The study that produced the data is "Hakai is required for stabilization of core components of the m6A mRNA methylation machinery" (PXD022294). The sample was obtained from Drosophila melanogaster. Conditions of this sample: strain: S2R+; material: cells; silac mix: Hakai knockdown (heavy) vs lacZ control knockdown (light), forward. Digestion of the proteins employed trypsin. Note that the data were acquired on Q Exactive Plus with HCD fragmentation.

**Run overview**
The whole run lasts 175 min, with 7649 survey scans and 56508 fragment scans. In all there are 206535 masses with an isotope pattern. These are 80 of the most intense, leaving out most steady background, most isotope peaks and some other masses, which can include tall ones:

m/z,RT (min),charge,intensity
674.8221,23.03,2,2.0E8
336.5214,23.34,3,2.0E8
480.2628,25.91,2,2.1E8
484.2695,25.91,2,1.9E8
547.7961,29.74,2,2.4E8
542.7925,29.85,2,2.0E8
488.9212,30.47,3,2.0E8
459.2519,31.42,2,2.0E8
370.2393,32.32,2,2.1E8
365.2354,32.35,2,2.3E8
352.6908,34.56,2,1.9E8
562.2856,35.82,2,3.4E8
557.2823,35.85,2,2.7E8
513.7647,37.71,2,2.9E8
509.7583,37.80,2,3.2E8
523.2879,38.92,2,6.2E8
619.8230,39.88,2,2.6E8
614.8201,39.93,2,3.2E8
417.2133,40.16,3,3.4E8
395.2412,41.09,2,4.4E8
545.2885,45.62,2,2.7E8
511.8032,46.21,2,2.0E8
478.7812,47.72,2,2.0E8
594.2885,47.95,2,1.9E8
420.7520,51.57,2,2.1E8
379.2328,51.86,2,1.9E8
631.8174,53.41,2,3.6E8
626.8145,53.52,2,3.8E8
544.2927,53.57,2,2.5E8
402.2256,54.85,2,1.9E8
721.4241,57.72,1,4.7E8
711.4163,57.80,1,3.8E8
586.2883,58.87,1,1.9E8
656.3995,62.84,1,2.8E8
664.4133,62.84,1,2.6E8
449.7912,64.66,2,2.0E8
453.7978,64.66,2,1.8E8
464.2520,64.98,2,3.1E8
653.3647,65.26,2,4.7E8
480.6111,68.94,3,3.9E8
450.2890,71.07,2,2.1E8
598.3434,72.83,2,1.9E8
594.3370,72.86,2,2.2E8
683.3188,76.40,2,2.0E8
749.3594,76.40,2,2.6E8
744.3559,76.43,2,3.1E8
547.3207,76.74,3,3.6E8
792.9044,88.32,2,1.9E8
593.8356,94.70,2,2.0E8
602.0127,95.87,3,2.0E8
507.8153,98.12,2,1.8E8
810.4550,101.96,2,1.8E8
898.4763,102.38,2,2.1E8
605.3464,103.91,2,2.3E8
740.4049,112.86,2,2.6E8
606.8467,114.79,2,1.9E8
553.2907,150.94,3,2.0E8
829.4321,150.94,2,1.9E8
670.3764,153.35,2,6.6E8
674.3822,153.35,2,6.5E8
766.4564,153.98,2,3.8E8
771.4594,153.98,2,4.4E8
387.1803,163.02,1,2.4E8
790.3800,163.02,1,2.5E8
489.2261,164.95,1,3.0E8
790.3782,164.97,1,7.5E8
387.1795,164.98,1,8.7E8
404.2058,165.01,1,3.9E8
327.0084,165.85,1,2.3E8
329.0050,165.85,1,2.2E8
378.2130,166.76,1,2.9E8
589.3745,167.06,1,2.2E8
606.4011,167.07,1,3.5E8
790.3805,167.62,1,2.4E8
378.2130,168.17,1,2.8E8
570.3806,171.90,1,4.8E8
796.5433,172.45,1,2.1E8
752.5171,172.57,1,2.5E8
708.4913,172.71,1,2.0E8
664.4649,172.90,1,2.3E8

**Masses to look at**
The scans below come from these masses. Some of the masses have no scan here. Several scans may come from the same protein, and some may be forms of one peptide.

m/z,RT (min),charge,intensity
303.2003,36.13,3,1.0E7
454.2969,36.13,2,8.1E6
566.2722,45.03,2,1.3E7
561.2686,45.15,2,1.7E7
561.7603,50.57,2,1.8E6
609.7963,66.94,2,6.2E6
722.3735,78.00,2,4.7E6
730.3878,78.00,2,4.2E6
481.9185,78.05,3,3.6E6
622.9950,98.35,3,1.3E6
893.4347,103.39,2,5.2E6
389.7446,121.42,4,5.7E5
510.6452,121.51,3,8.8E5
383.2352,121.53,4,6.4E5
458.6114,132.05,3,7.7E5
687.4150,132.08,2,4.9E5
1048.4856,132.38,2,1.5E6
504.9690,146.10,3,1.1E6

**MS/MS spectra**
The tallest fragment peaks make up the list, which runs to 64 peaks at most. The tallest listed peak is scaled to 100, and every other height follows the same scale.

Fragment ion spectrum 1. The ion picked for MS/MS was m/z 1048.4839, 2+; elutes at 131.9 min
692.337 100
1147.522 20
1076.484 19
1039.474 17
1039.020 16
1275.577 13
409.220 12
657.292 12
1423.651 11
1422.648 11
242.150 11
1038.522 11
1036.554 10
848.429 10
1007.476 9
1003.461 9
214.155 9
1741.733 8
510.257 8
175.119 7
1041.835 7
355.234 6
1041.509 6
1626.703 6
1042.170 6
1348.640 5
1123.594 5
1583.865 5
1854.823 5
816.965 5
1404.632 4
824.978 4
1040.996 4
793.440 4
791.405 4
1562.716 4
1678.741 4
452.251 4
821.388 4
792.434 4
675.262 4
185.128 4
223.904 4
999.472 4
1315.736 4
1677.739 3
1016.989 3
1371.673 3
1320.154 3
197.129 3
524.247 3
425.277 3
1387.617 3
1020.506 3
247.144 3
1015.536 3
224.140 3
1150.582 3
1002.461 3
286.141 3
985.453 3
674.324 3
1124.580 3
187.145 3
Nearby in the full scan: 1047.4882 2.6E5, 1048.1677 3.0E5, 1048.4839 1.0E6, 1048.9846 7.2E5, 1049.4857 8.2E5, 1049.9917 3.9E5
Putative peptide: QLLDGM[+15.9949]FQAC[+125.0477]GVPADSFR
Posterior probability: 0.99
Interpreted peaks:
692.34  y6
1147.52  y10
1076.48  y9
1039.47  precursor-H2O^2
1275.58  y11
409.22  y3
657.29  b6-NH3
1423.65  y12 M+1
1422.65  y12
242.15  b2
848.43  y8
1003.46  b9-NH3
214.16  a2
1741.73  y15
510.26  b5-NH3
175.12  y1
355.23  b3
1626.70  y14
1854.82  y16
1404.63  b12
791.41  y7
1562.72  y14-CH4SO
1678.74  y15-CH4SO M+1
452.25  b4-H2O
821.39  b7
1677.74  y15-CH4SO
197.13  int(VP)
524.25  y4
224.14  b2-H2O
286.14  int(LDG)
674.32  b6

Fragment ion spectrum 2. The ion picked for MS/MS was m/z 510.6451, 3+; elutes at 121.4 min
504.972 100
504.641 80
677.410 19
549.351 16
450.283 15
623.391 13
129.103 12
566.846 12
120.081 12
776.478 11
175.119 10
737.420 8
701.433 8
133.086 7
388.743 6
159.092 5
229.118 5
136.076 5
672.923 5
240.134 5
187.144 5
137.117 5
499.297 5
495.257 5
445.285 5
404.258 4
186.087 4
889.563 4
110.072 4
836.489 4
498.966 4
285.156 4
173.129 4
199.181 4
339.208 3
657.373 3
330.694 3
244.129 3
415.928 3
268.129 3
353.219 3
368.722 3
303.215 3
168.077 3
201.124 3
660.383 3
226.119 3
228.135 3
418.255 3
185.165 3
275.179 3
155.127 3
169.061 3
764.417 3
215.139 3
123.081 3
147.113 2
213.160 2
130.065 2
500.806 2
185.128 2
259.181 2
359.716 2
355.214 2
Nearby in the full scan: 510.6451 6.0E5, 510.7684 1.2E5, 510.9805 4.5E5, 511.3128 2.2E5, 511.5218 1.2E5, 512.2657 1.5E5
Putative peptide: QGVLDKIVQVFKR
Posterior probability: 0.99
Interpreted peaks:
504.97  precursor-NH3^3
504.64  precursor-H2O^3
677.41  y5
549.35  y4
450.28  y3
623.39  y10^2
566.85  y9^2
120.08  immonium F
776.48  y6
175.12  y1
737.42  b7-NH3
701.43  y12^2
388.74  y6^2
229.12  int(LD)
672.92  y11^2
495.26  b5-H2O
445.29  y7^2
186.09  b2
889.56  y7
836.49  b8-NH3
285.16  b3
339.21  y5^2
330.69  y5-NH3^2
244.13  int(DK)
415.93  y10^3
268.13  b3-NH3
368.72  b7-H2O^2
303.22  y2
168.08  b2-H2O
201.12  int(LD-CO)
660.38  y5-NH3
228.14  int(VQ)
418.26  b8-H2O^2
185.17  int(VL-CO)
275.18  y4^2
169.06  b2-NH3
213.16  int(VL)

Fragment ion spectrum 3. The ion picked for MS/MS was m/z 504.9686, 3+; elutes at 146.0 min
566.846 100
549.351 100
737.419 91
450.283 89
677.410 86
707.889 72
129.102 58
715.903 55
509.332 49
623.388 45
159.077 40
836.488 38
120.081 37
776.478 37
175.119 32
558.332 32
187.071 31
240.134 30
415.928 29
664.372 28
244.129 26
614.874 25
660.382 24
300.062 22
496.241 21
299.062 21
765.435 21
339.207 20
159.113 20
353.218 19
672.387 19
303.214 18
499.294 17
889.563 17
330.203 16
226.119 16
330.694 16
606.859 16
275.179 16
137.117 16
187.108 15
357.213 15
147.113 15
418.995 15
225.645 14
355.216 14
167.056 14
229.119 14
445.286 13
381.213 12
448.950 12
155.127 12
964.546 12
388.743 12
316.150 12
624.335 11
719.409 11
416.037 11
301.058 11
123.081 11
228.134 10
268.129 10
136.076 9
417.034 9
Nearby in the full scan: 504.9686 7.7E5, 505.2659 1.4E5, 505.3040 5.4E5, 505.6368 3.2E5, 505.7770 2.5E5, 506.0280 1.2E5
Against scan 2, the neutral mass is about 17.03 Da lighter. Recurring here: scan 2's y5^2, y6, y6^2, y7, y7^2, y9^2, y10^2 and y10^3. Moved by the same mass: that scan's b3 to 268.13.
Putative peptide: [-17.0265]-QGVLDKIVQVFKR
Posterior probability: 0.99
Interpreted peaks:
566.85  y9^2
549.35  y4
737.42  b7
450.28  y3
677.41  y5
509.33  y8^2
623.39  y10^2
836.49  b8
120.08  immonium F
776.48  y6
175.12  y1
558.33  y9-NH3^2
240.13  a3
415.93  y10^3
244.13  int(DK)
614.87  y10-NH3^2
660.38  y5-NH3
496.24  b5
339.21  y5^2
353.22  a4
303.21  y2
499.29  precursor-NH3^3
889.56  y7
330.69  y5-NH3^2
275.18  y4^2
357.21  int(LDK)
225.65  y3^2
229.12  int(LD)
445.29  y7^2
381.21  b4
448.95  y11^3
964.55  b9
388.74  y6^2
624.34  b6
719.41  b7-H2O
228.13  int(VQ)
268.13  b3

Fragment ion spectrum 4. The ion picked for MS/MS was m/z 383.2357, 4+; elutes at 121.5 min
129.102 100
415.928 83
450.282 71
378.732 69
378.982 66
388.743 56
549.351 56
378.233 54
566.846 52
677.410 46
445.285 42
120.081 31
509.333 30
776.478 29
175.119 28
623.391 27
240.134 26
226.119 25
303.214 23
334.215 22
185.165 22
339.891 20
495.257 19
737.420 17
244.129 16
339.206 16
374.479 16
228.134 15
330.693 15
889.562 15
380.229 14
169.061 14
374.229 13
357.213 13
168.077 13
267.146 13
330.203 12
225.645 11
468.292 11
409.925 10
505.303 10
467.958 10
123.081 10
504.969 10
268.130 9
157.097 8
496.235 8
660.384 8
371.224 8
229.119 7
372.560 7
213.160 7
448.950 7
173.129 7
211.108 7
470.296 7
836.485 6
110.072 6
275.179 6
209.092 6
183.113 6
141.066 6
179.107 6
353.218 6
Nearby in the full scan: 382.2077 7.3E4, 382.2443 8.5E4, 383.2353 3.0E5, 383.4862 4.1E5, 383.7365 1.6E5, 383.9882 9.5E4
The same neutral mass as scan 2, in a different charge state and at about the same time. Recurring here: scan 2's y5^2, y6, y6^2, y7, y7^2, y9^2, y10^2 and y10^3.
Putative peptide: QGVLDKIVQVFKR
Posterior probability: 0.99
Interpreted peaks:
129.10  int(GV-CO)
415.93  y10^3
450.28  y3
378.73  precursor-H2O^4
378.98  precursor-NH3^4
388.74  y6^2
549.35  y4
378.23  y9^3
566.85  y9^2
677.41  y5
445.29  y7^2
120.08  immonium F
509.33  y8^2
776.48  y6
175.12  y1
623.39  y10^2
303.21  y2
185.17  int(VL-CO)
339.89  y8^3
495.26  b5-H2O
737.42  b7-NH3
244.13  int(DK)
339.21  y5^2
228.13  int(VQ)
330.69  y5-NH3^2
889.56  y7
380.23  b4-H2O
169.06  b2-NH3
357.21  int(LDK)
168.08  b2-H2O
267.15  b3-H2O
225.65  y3^2
468.29  y12^3 M+1
467.96  y12^3
268.13  b3-NH3
157.10  int(GV)
496.24  b5-NH3
660.38  y5-NH3
229.12  int(LD)
213.16  int(VL)
448.95  y11^3
470.30  int(LDKI)
836.49  b8-NH3
275.18  y4^2

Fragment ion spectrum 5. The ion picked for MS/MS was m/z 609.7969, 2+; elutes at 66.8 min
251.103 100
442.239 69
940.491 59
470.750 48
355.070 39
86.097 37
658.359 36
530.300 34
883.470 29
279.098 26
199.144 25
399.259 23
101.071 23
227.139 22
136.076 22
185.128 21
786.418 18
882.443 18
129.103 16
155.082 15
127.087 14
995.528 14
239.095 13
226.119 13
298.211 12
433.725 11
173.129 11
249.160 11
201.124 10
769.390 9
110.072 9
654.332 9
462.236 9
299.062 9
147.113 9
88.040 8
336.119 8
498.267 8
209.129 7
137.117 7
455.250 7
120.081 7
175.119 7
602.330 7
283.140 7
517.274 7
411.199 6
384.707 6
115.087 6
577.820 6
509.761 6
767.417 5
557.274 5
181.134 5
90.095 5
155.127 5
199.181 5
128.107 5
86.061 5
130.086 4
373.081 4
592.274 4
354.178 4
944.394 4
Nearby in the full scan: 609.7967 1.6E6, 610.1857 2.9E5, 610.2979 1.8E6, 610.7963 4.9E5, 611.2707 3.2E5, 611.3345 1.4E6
Putative peptide: DYGPQQMTLR[+10.0083]
Posterior probability: 0.99
Interpreted peaks:
251.10  a2
442.24  y7^2
940.49  y8
470.75  y8^2
86.10  immonium L/I
658.36  y5
530.30  y4
883.47  y7
279.10  b2
399.26  y3
101.07  immonium Q
136.08  immonium Y
185.13  y1
786.42  y6
155.08  int(GP)
127.09  int(GP-CO)
226.12  int(PQ)
298.21  y2
433.73  y7-NH3^2
769.39  y6-NH3
462.24  y8-NH3^2
88.04  a1
336.12  b3
283.14  int(GPQ)
411.20  int(GPQQ)
384.71  y6-H2O^2
354.18  int(PQQ)

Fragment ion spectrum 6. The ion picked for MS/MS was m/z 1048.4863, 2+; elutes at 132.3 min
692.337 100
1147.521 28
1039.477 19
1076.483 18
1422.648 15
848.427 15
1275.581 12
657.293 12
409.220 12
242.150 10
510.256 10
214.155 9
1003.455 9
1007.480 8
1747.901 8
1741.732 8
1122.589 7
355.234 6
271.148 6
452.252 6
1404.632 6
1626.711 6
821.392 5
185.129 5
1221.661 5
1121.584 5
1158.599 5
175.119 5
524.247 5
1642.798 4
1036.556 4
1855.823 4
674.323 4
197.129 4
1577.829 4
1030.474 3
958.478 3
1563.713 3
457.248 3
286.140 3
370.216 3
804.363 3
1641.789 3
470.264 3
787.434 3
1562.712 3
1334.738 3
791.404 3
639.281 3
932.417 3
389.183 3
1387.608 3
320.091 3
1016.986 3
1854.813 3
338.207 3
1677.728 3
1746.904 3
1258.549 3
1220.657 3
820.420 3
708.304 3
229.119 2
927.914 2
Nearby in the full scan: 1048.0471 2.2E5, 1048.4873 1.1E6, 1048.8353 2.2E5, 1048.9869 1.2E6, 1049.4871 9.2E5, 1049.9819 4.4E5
Same precursor as scan 1 and at about the same time. The peaks in common include scan 1's y8, y9, y10, y11, y12, y14, y15 and y16.
Putative peptide: QLLDGM[+15.9949]FQAC[+125.0477]GVPADSFR
Posterior probability: 0.99
Interpreted peaks:
692.34  y6
1147.52  y10
1039.48  precursor-H2O^2
1076.48  y9
1422.65  y12
848.43  y8
1275.58  y11
657.29  b6-NH3
409.22  y3
242.15  b2
510.26  b5-NH3
214.16  a2
1003.46  b9-NH3
1741.73  y15
355.23  b3
452.25  b4-H2O
1404.63  b12
1626.71  y14
821.39  b7
175.12  y1
524.25  y4
1855.82  y16 M+1
674.32  b6
197.13  int(VP)
1563.71  y14-CH4SO M+1
286.14  int(LDG)
804.36  b7-NH3
470.26  b4
1562.71  y14-CH4SO
791.40  y7
932.42  b8-NH3
1387.61  b12-NH3
320.09  int(DGM[+15.9949])
1854.81  y16
338.21  b3-NH3
1677.73  y15-CH4SO
1258.55  y11-NH3
229.12  int(LD)
927.91  y16^2

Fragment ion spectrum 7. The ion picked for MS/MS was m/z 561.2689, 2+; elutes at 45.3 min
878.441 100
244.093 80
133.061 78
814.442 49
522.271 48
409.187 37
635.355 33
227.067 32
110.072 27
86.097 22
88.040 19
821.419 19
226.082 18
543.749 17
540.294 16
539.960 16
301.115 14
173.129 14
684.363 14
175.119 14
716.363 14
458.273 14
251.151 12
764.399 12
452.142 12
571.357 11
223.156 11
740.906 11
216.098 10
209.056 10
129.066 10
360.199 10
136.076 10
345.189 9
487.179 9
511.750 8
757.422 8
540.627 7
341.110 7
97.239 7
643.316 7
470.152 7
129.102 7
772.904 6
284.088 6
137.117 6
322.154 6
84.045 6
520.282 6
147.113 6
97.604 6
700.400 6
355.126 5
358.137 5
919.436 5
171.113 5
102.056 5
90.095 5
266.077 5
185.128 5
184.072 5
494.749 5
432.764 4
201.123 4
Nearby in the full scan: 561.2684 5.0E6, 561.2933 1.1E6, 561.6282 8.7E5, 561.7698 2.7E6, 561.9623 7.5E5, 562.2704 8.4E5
Putative peptide: DQGGEILSM[+15.9949]R
Posterior probability: 0.99
Interpreted peaks:
878.44  y8
244.09  b2
814.44  y8-CH4SO
522.27  y4
409.19  y3
635.36  y5
227.07  b2-NH3
86.10  immonium L/I
88.04  a1
821.42  y7
226.08  b2-H2O
301.12  b3
173.13  int(LS-CO)
175.12  y1
458.27  y4-CH4SO
764.40  y6
571.36  y5-CH4SO
216.10  a2
345.19  y3-CH4SO
487.18  b5
757.42  y7-CH4SO
341.11  b4-NH3
470.15  b5-NH3
284.09  b3-NH3
322.15  y2
84.05  immonium E-H2O
700.40  y6-CH4SO
358.14  b4
102.06  immonium E
494.75  y9-H2O^2
201.12  int(LS)

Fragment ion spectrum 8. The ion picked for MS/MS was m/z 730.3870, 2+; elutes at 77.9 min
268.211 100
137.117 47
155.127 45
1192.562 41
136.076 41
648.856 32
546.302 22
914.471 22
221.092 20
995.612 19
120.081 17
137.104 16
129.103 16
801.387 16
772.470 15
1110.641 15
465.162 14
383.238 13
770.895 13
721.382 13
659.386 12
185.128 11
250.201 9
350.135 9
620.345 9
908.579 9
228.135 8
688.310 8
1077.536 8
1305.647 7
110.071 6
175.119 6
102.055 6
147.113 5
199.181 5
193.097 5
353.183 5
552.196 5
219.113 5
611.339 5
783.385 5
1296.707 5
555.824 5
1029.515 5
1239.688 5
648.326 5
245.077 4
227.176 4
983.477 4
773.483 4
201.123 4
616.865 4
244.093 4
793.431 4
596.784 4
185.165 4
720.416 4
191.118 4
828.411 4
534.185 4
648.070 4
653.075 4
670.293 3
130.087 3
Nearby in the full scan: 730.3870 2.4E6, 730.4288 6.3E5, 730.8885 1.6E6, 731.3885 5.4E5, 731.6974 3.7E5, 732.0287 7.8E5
Putative peptide: YGEDSK[+8.0142]LIYDLK[+8.0142]
Posterior probability: 0.99
Interpreted peaks:
268.21  y2
137.12  y1-H2O
155.13  y1
1192.56  b10
136.08  immonium Y
648.86  y11^2
546.30  y4
914.47  b8
221.09  b2
995.61  y8
801.39  b7
772.47  y6
1110.64  y9
465.16  b4
383.24  y3
721.38  precursor-H2O^2
659.39  y5
250.20  y2-H2O
350.14  b3
620.35  y10^2
908.58  y7
688.31  b6
1077.54  b9
1305.65  b11
102.06  immonium E
199.18  int(LI-CO)
193.10  a2
552.20  b5
611.34  y10-H2O^2
1296.71  y11
555.82  y9^2
1239.69  y10
245.08  int(ED)
227.18  int(LI)
596.78  b10^2
534.19  b5-H2O
670.29  b6-H2O

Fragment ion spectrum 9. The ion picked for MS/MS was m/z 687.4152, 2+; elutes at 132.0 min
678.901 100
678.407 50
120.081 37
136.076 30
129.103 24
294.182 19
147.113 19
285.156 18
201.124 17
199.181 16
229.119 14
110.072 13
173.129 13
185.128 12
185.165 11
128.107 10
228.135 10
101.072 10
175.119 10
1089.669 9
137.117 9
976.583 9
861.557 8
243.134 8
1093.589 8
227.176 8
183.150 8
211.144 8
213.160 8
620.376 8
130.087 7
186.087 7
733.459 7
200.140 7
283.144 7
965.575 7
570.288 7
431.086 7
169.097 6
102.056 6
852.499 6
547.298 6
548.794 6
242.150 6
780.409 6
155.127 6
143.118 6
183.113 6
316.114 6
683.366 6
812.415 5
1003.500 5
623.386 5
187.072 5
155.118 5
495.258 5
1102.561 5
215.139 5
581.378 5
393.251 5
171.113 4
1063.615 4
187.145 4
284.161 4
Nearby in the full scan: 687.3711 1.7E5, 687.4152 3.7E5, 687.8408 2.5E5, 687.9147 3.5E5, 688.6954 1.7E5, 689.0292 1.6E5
Compared with scan 2, the neutral mass is about 156.10 Da lighter. Recurring here: scan 2's b2 and b3. Shifted by that mass: scan 2's y2 to 147.11 (y1 here), y3 to 294.18 (y2 here), y4 to 393.25 (y3 here), y6 to 620.38 (y5 here), y7 to 733.46 (y6 here).
Putative peptide: QGVLDKIVQVFK
Posterior probability: 0.99
Interpreted peaks:
678.90  precursor-NH3^2
678.41  precursor-H2O^2
120.08  immonium F
129.10  y1-H2O
294.18  y2
147.11  y1
285.16  b3
201.12  int(LD-CO)
229.12  int(LD)
185.17  int(VL-CO)
228.14  int(VQ)
101.07  a1
1089.67  y9
976.58  y8
861.56  y7
213.16  int(VL)
620.38  y5
130.09  y1-NH3
186.09  b2
733.46  y6
200.14  int(VQ-CO)
623.39  y11^2
495.26  b5-H2O
393.25  y3
1063.62  b10-NH3

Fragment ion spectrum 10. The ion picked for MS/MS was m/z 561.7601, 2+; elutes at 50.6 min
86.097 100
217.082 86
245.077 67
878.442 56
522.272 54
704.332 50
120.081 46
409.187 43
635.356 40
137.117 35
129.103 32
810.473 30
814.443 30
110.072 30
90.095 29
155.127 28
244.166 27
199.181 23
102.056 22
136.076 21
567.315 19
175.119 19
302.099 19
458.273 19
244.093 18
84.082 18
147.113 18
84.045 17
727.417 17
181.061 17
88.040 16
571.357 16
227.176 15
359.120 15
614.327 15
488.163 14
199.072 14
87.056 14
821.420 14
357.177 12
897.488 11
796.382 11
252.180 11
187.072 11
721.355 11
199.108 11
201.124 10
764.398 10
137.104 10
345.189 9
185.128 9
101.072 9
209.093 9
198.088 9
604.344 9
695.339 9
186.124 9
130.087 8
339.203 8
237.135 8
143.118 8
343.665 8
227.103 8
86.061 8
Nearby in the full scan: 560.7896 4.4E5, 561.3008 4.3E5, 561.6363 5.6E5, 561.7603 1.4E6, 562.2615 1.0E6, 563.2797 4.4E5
Against scan 7, the neutral mass is about 0.98 Da heavier. Shared peaks include that scan's y1, y3, y4, y5, y6, y7 and y8. Shifted by that mass: that scan's b2 to 245.08, b3 to 302.10, b4 to 359.12, b5 to 488.16.
Putative peptide: DQ[+0.9840]GGEILSM[+15.9949]R
Posterior probability: 0.98
Interpreted peaks:
86.10  immonium L/I
217.08  a2
245.08  b2
878.44  y8
522.27  y4
409.19  y3
635.36  y5
814.44  y8-CH4SO
102.06  immonium E
175.12  y1
302.10  b3
458.27  y4-CH4SO
244.09  int(Q[+0.9840]GG)
84.05  immonium E-H2O
88.04  a1
571.36  y5-CH4SO
359.12  b4
488.16  b5
821.42  y7
357.18  int(GGEI)
764.40  y6
345.19  y3-CH4SO

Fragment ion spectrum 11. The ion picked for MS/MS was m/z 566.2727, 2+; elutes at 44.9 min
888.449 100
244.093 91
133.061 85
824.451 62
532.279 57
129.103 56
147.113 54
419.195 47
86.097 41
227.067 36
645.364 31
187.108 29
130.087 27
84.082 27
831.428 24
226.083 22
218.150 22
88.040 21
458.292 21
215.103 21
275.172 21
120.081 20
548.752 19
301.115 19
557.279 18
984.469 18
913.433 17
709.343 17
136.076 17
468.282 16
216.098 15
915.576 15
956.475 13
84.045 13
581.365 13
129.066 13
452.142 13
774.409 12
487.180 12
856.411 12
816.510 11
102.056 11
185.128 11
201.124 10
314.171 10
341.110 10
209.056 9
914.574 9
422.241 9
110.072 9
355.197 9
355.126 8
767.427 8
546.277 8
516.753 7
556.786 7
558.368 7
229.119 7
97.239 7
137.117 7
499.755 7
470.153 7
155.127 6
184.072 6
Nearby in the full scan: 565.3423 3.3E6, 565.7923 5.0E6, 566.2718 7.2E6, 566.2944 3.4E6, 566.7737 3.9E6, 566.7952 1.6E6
Relative to scan 7, the neutral mass is about 10.01 Da heavier. Shared peaks include that scan's b2, b3 and b5. Moved by the same mass: scan 7's y1 to 185.13, y3 to 419.20, y4 to 532.28, y5 to 645.36, y6 to 774.41.
Putative peptide: DQGGEILSM[+15.9949]R[+10.0083]
Posterior probability: 0.99
Interpreted peaks:
888.45  y8
244.09  b2
824.45  y8-CH4SO
532.28  y4
419.20  y3
86.10  immonium L/I
227.07  b2-NH3
645.36  y5
831.43  y7
226.08  b2-H2O
88.04  a1
301.12  b3
468.28  y4-CH4SO
216.10  a2
84.05  immonium E-H2O
581.37  y5-CH4SO
774.41  y6
487.18  b5
102.06  immonium E
185.13  y1
201.12  int(LS)
341.11  b4-NH3
355.20  y3-CH4SO
767.43  y7-CH4SO
499.76  y9-H2O^2
470.15  b5-NH3

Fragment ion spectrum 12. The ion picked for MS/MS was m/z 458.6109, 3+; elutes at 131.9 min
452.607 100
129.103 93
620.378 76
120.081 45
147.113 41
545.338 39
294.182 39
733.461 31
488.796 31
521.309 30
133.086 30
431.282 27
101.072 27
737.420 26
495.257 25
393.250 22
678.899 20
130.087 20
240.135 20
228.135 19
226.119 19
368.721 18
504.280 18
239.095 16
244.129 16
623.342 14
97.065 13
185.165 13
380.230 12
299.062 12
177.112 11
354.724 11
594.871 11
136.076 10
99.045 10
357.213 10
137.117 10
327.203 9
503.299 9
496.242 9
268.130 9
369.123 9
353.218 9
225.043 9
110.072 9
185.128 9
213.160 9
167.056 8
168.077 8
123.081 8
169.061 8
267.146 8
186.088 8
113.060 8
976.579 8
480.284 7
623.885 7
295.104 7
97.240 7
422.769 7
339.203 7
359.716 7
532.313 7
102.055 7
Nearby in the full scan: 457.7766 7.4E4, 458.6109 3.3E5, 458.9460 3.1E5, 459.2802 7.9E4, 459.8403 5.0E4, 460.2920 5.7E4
Same neutral mass as scan 9, at another charge and at about the same time. Recurring here: scan 9's b2, y1, y2, y3, y5, y6 and y8.
Putative peptide: QGVLDKIVQVFK
Posterior probability: 0.99
Interpreted peaks:
452.61  precursor-H2O^3
129.10  y1-H2O
620.38  y5
120.08  immonium F
147.11  y1
545.34  y9^2
294.18  y2
733.46  y6
488.80  y8^2
521.31  y4
431.28  y7^2
101.07  a1
737.42  b7-NH3
495.26  b5-H2O
393.25  y3
130.09  y1-NH3
228.14  int(VQ)
368.72  b7-H2O^2
504.28  y4-NH3
244.13  int(DK)
185.17  int(VL-CO)
380.23  b4-H2O
594.87  y10^2
357.21  int(LDK)
327.20  int(VQV)
503.30  y4-H2O
496.24  b5-NH3
268.13  b3-NH3
213.16  int(VL)
168.08  b2-H2O
169.06  b2-NH3
267.15  b3-H2O
186.09  b2
976.58  y8
480.28  y8-NH3^2
422.77  y7-NH3^2
532.31  b10-NH3^2

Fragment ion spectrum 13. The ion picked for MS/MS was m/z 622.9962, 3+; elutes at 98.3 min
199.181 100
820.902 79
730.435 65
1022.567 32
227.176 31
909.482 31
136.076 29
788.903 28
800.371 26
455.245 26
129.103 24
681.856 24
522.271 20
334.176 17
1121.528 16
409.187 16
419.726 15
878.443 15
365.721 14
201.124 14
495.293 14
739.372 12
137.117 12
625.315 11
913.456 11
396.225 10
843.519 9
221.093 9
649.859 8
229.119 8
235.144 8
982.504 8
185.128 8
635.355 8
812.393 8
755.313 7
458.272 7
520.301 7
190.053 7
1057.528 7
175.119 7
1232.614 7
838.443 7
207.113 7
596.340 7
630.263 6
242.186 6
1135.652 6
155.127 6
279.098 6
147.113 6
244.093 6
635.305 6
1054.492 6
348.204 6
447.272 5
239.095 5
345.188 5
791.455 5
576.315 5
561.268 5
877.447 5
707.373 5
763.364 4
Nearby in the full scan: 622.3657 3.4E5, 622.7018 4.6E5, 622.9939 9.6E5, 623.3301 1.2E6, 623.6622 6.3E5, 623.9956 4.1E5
Against scan 7, the neutral mass is about 745.44 Da heavier. The peaks in common include that scan's y1, y3, y4, y5 and y8. Shifted by that mass: scan 7's b5 to 1232.61 (b11 here).
Putative peptide: LIYDLKDQGGEILSM[+15.9949]R
Posterior probability: 0.99
Interpreted peaks:
199.18  a2
820.90  y14^2
227.18  b2
136.08  immonium Y
788.90  y14-CH4SO^2
681.86  y12^2
522.27  y4
1121.53  y10
409.19  y3
878.44  y8
201.12  int(LS)
739.37  y13^2
625.32  y11^2
649.86  y12-CH4SO^2
229.12  int(DL)
635.36  y5
812.39  y14-NH3^2
458.27  y4-CH4SO
1057.53  y10-CH4SO
175.12  y1
1232.61  b11
242.19  int(LK)
279.10  int(YD)
244.09  int(DQ)
345.19  y3-CH4SO
561.27  y10^2
877.45  y15^2
707.37  y13-CH4SO^2

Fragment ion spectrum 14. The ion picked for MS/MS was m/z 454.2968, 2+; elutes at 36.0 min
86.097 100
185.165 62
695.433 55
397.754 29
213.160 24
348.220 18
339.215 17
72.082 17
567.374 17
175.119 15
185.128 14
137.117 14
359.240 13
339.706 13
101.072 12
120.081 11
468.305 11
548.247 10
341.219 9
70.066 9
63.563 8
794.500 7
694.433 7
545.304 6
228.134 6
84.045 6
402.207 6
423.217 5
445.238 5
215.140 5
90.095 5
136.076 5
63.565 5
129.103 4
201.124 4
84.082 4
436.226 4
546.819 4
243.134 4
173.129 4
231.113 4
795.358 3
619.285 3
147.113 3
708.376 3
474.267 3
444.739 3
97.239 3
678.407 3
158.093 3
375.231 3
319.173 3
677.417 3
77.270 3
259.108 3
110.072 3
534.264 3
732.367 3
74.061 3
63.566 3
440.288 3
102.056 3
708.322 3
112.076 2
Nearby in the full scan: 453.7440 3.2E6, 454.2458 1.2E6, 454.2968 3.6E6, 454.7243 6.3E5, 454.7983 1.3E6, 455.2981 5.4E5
Putative peptide: IVQVFK[+8.0142]R[+10.0083]
Posterior probability: 0.98
Interpreted peaks:
86.10  immonium L/I
185.17  a2
695.43  y5
397.75  y6^2
213.16  b2
348.22  y5^2
72.08  immonium V
567.37  y4
185.13  y1
339.71  y5-NH3^2
101.07  immonium Q
120.08  immonium F
468.31  y3
341.22  b3
794.50  y6
228.13  int(VQ)
84.05  immonium Q-NH3
678.41  y5-NH3
440.29  b4

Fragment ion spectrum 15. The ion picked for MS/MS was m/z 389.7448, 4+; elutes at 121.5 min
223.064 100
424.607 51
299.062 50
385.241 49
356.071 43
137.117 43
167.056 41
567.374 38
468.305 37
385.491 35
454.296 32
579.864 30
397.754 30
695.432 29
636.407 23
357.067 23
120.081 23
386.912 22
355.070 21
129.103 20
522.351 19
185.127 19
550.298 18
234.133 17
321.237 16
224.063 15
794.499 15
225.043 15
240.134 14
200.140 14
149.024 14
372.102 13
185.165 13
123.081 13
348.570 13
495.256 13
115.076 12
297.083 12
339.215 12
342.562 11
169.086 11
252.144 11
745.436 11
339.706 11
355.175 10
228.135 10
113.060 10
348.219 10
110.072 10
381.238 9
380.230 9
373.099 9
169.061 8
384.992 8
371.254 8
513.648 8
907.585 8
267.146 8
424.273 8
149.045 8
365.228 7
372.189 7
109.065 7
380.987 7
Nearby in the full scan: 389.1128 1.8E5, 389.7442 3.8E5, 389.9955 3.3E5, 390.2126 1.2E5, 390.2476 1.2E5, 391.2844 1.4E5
Against scan 14, the neutral mass is about 648.37 Da heavier. Recurring here: that scan's y1, y3, y4, y5, y5^2, y6 and y6^2.
Putative peptide: QGVLDK[+8.0142]IVQVFK[+8.0142]R[+10.0083]
Posterior probability: 0.99
Interpreted peaks:
424.61  y10^3
385.24  precursor-H2O^4
567.37  y4
468.31  y3
385.49  precursor-NH3^4
454.30  y7^2
579.86  y9^2
397.75  y6^2
695.43  y5
636.41  y10^2
120.08  immonium F
386.91  y9^3
522.35  y8^2
185.13  y1
321.24  y2
794.50  y6
200.14  int(VQ-CO)
348.57  y8^3
495.26  b5-H2O
252.14  int(DK[+8.0142])
745.44  b7-NH3
339.71  y5-NH3^2
228.14  int(VQ)
348.22  y5^2
380.23  b4-H2O
169.06  b2-NH3
907.59  y7
267.15  b3-H2O
365.23  int(LDK[+8.0142])

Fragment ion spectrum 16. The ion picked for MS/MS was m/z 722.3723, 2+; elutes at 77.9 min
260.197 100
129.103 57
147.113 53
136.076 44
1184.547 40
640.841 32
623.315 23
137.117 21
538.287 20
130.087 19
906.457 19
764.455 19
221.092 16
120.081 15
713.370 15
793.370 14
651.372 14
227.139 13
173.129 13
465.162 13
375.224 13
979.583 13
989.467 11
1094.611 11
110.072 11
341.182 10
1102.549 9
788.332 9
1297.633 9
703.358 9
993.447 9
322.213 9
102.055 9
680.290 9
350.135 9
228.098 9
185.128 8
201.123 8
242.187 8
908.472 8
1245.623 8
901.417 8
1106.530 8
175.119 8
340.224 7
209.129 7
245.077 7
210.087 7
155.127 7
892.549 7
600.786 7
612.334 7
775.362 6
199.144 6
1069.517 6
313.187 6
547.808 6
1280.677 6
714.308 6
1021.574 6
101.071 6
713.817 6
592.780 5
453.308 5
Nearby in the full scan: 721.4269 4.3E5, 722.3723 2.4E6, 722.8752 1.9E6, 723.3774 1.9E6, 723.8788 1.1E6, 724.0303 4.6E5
Relative to scan 8, this peptide measures about 16.03 Da lighter. The peaks in common include that scan's b2, b3 and b4. Shifted by that mass, divided by the ion's charge: that scan's y7 to 892.55, y8 to 979.58, y9 to 1094.61, y9^2 to 547.81, y10^2 to 612.33.
Putative peptide: YGEDSKLIYDLK
Posterior probability: 0.99
Interpreted peaks:
260.20  y2
129.10  y1-H2O
147.11  y1
136.08  immonium Y
1184.55  b10
640.84  y11^2
538.29  y4
130.09  y1-NH3
906.46  b8
764.46  y6
221.09  b2
713.37  precursor-H2O^2
793.37  b7
651.37  y5
465.16  b4
375.22  y3
979.58  y8
1094.61  y9
1297.63  b11
102.06  immonium E
680.29  b6
350.14  b3
242.19  y2-H2O
245.08  int(ED)
892.55  y7
612.33  y10^2
775.36  b7-H2O
1069.52  b9
547.81  y9^2
1280.68  y11
592.78  b10^2

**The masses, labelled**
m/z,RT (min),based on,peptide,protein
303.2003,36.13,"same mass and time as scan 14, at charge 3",IVQVFK[+8.0142]R[+10.0083],HisRS
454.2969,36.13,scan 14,IVQVFK[+8.0142]R[+10.0083],HisRS
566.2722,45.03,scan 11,DQGGEILSM[+15.9949]R[+10.0083],HisRS
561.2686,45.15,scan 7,DQGGEILSM[+15.9949]R,HisRS
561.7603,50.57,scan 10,DQ[+0.9840]GGEILSM[+15.9949]R,HisRS
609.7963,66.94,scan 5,DYGPQQMTLR[+10.0083],HisRS
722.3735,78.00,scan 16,YGEDSKLIYDLK,HisRS
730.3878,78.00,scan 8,YGEDSK[+8.0142]LIYDLK[+8.0142],HisRS
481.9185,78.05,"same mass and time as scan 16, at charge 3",YGEDSKLIYDLK,HisRS
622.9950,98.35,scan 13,LIYDLKDQGGEILSM[+15.9949]R,HisRS
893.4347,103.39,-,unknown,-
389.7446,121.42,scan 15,QGVLDK[+8.0142]IVQVFK[+8.0142]R[+10.0083],HisRS
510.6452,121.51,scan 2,QGVLDKIVQVFKR,HisRS
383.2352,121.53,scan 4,QGVLDKIVQVFKR,HisRS
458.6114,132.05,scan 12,QGVLDKIVQVFK,HisRS
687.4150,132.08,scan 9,QGVLDKIVQVFK,HisRS
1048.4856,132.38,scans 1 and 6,QLLDGM[+15.9949]FQAC[+125.0477]GVPADSFR,HisRS
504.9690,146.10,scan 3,[-17.0265]-QGVLDKIVQVFKR,HisRS

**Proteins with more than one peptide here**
- Scans 1, 2, 3, 4, 5, 6, 7, 8, 9, 10, 11, 12, 13, 14, 15 and 16: 8 peptides of histidine--tRNA ligase (HisRS, Q8IQX8). These scans cover residues 109-131, 152-173 and 260-277 of its 564 residues.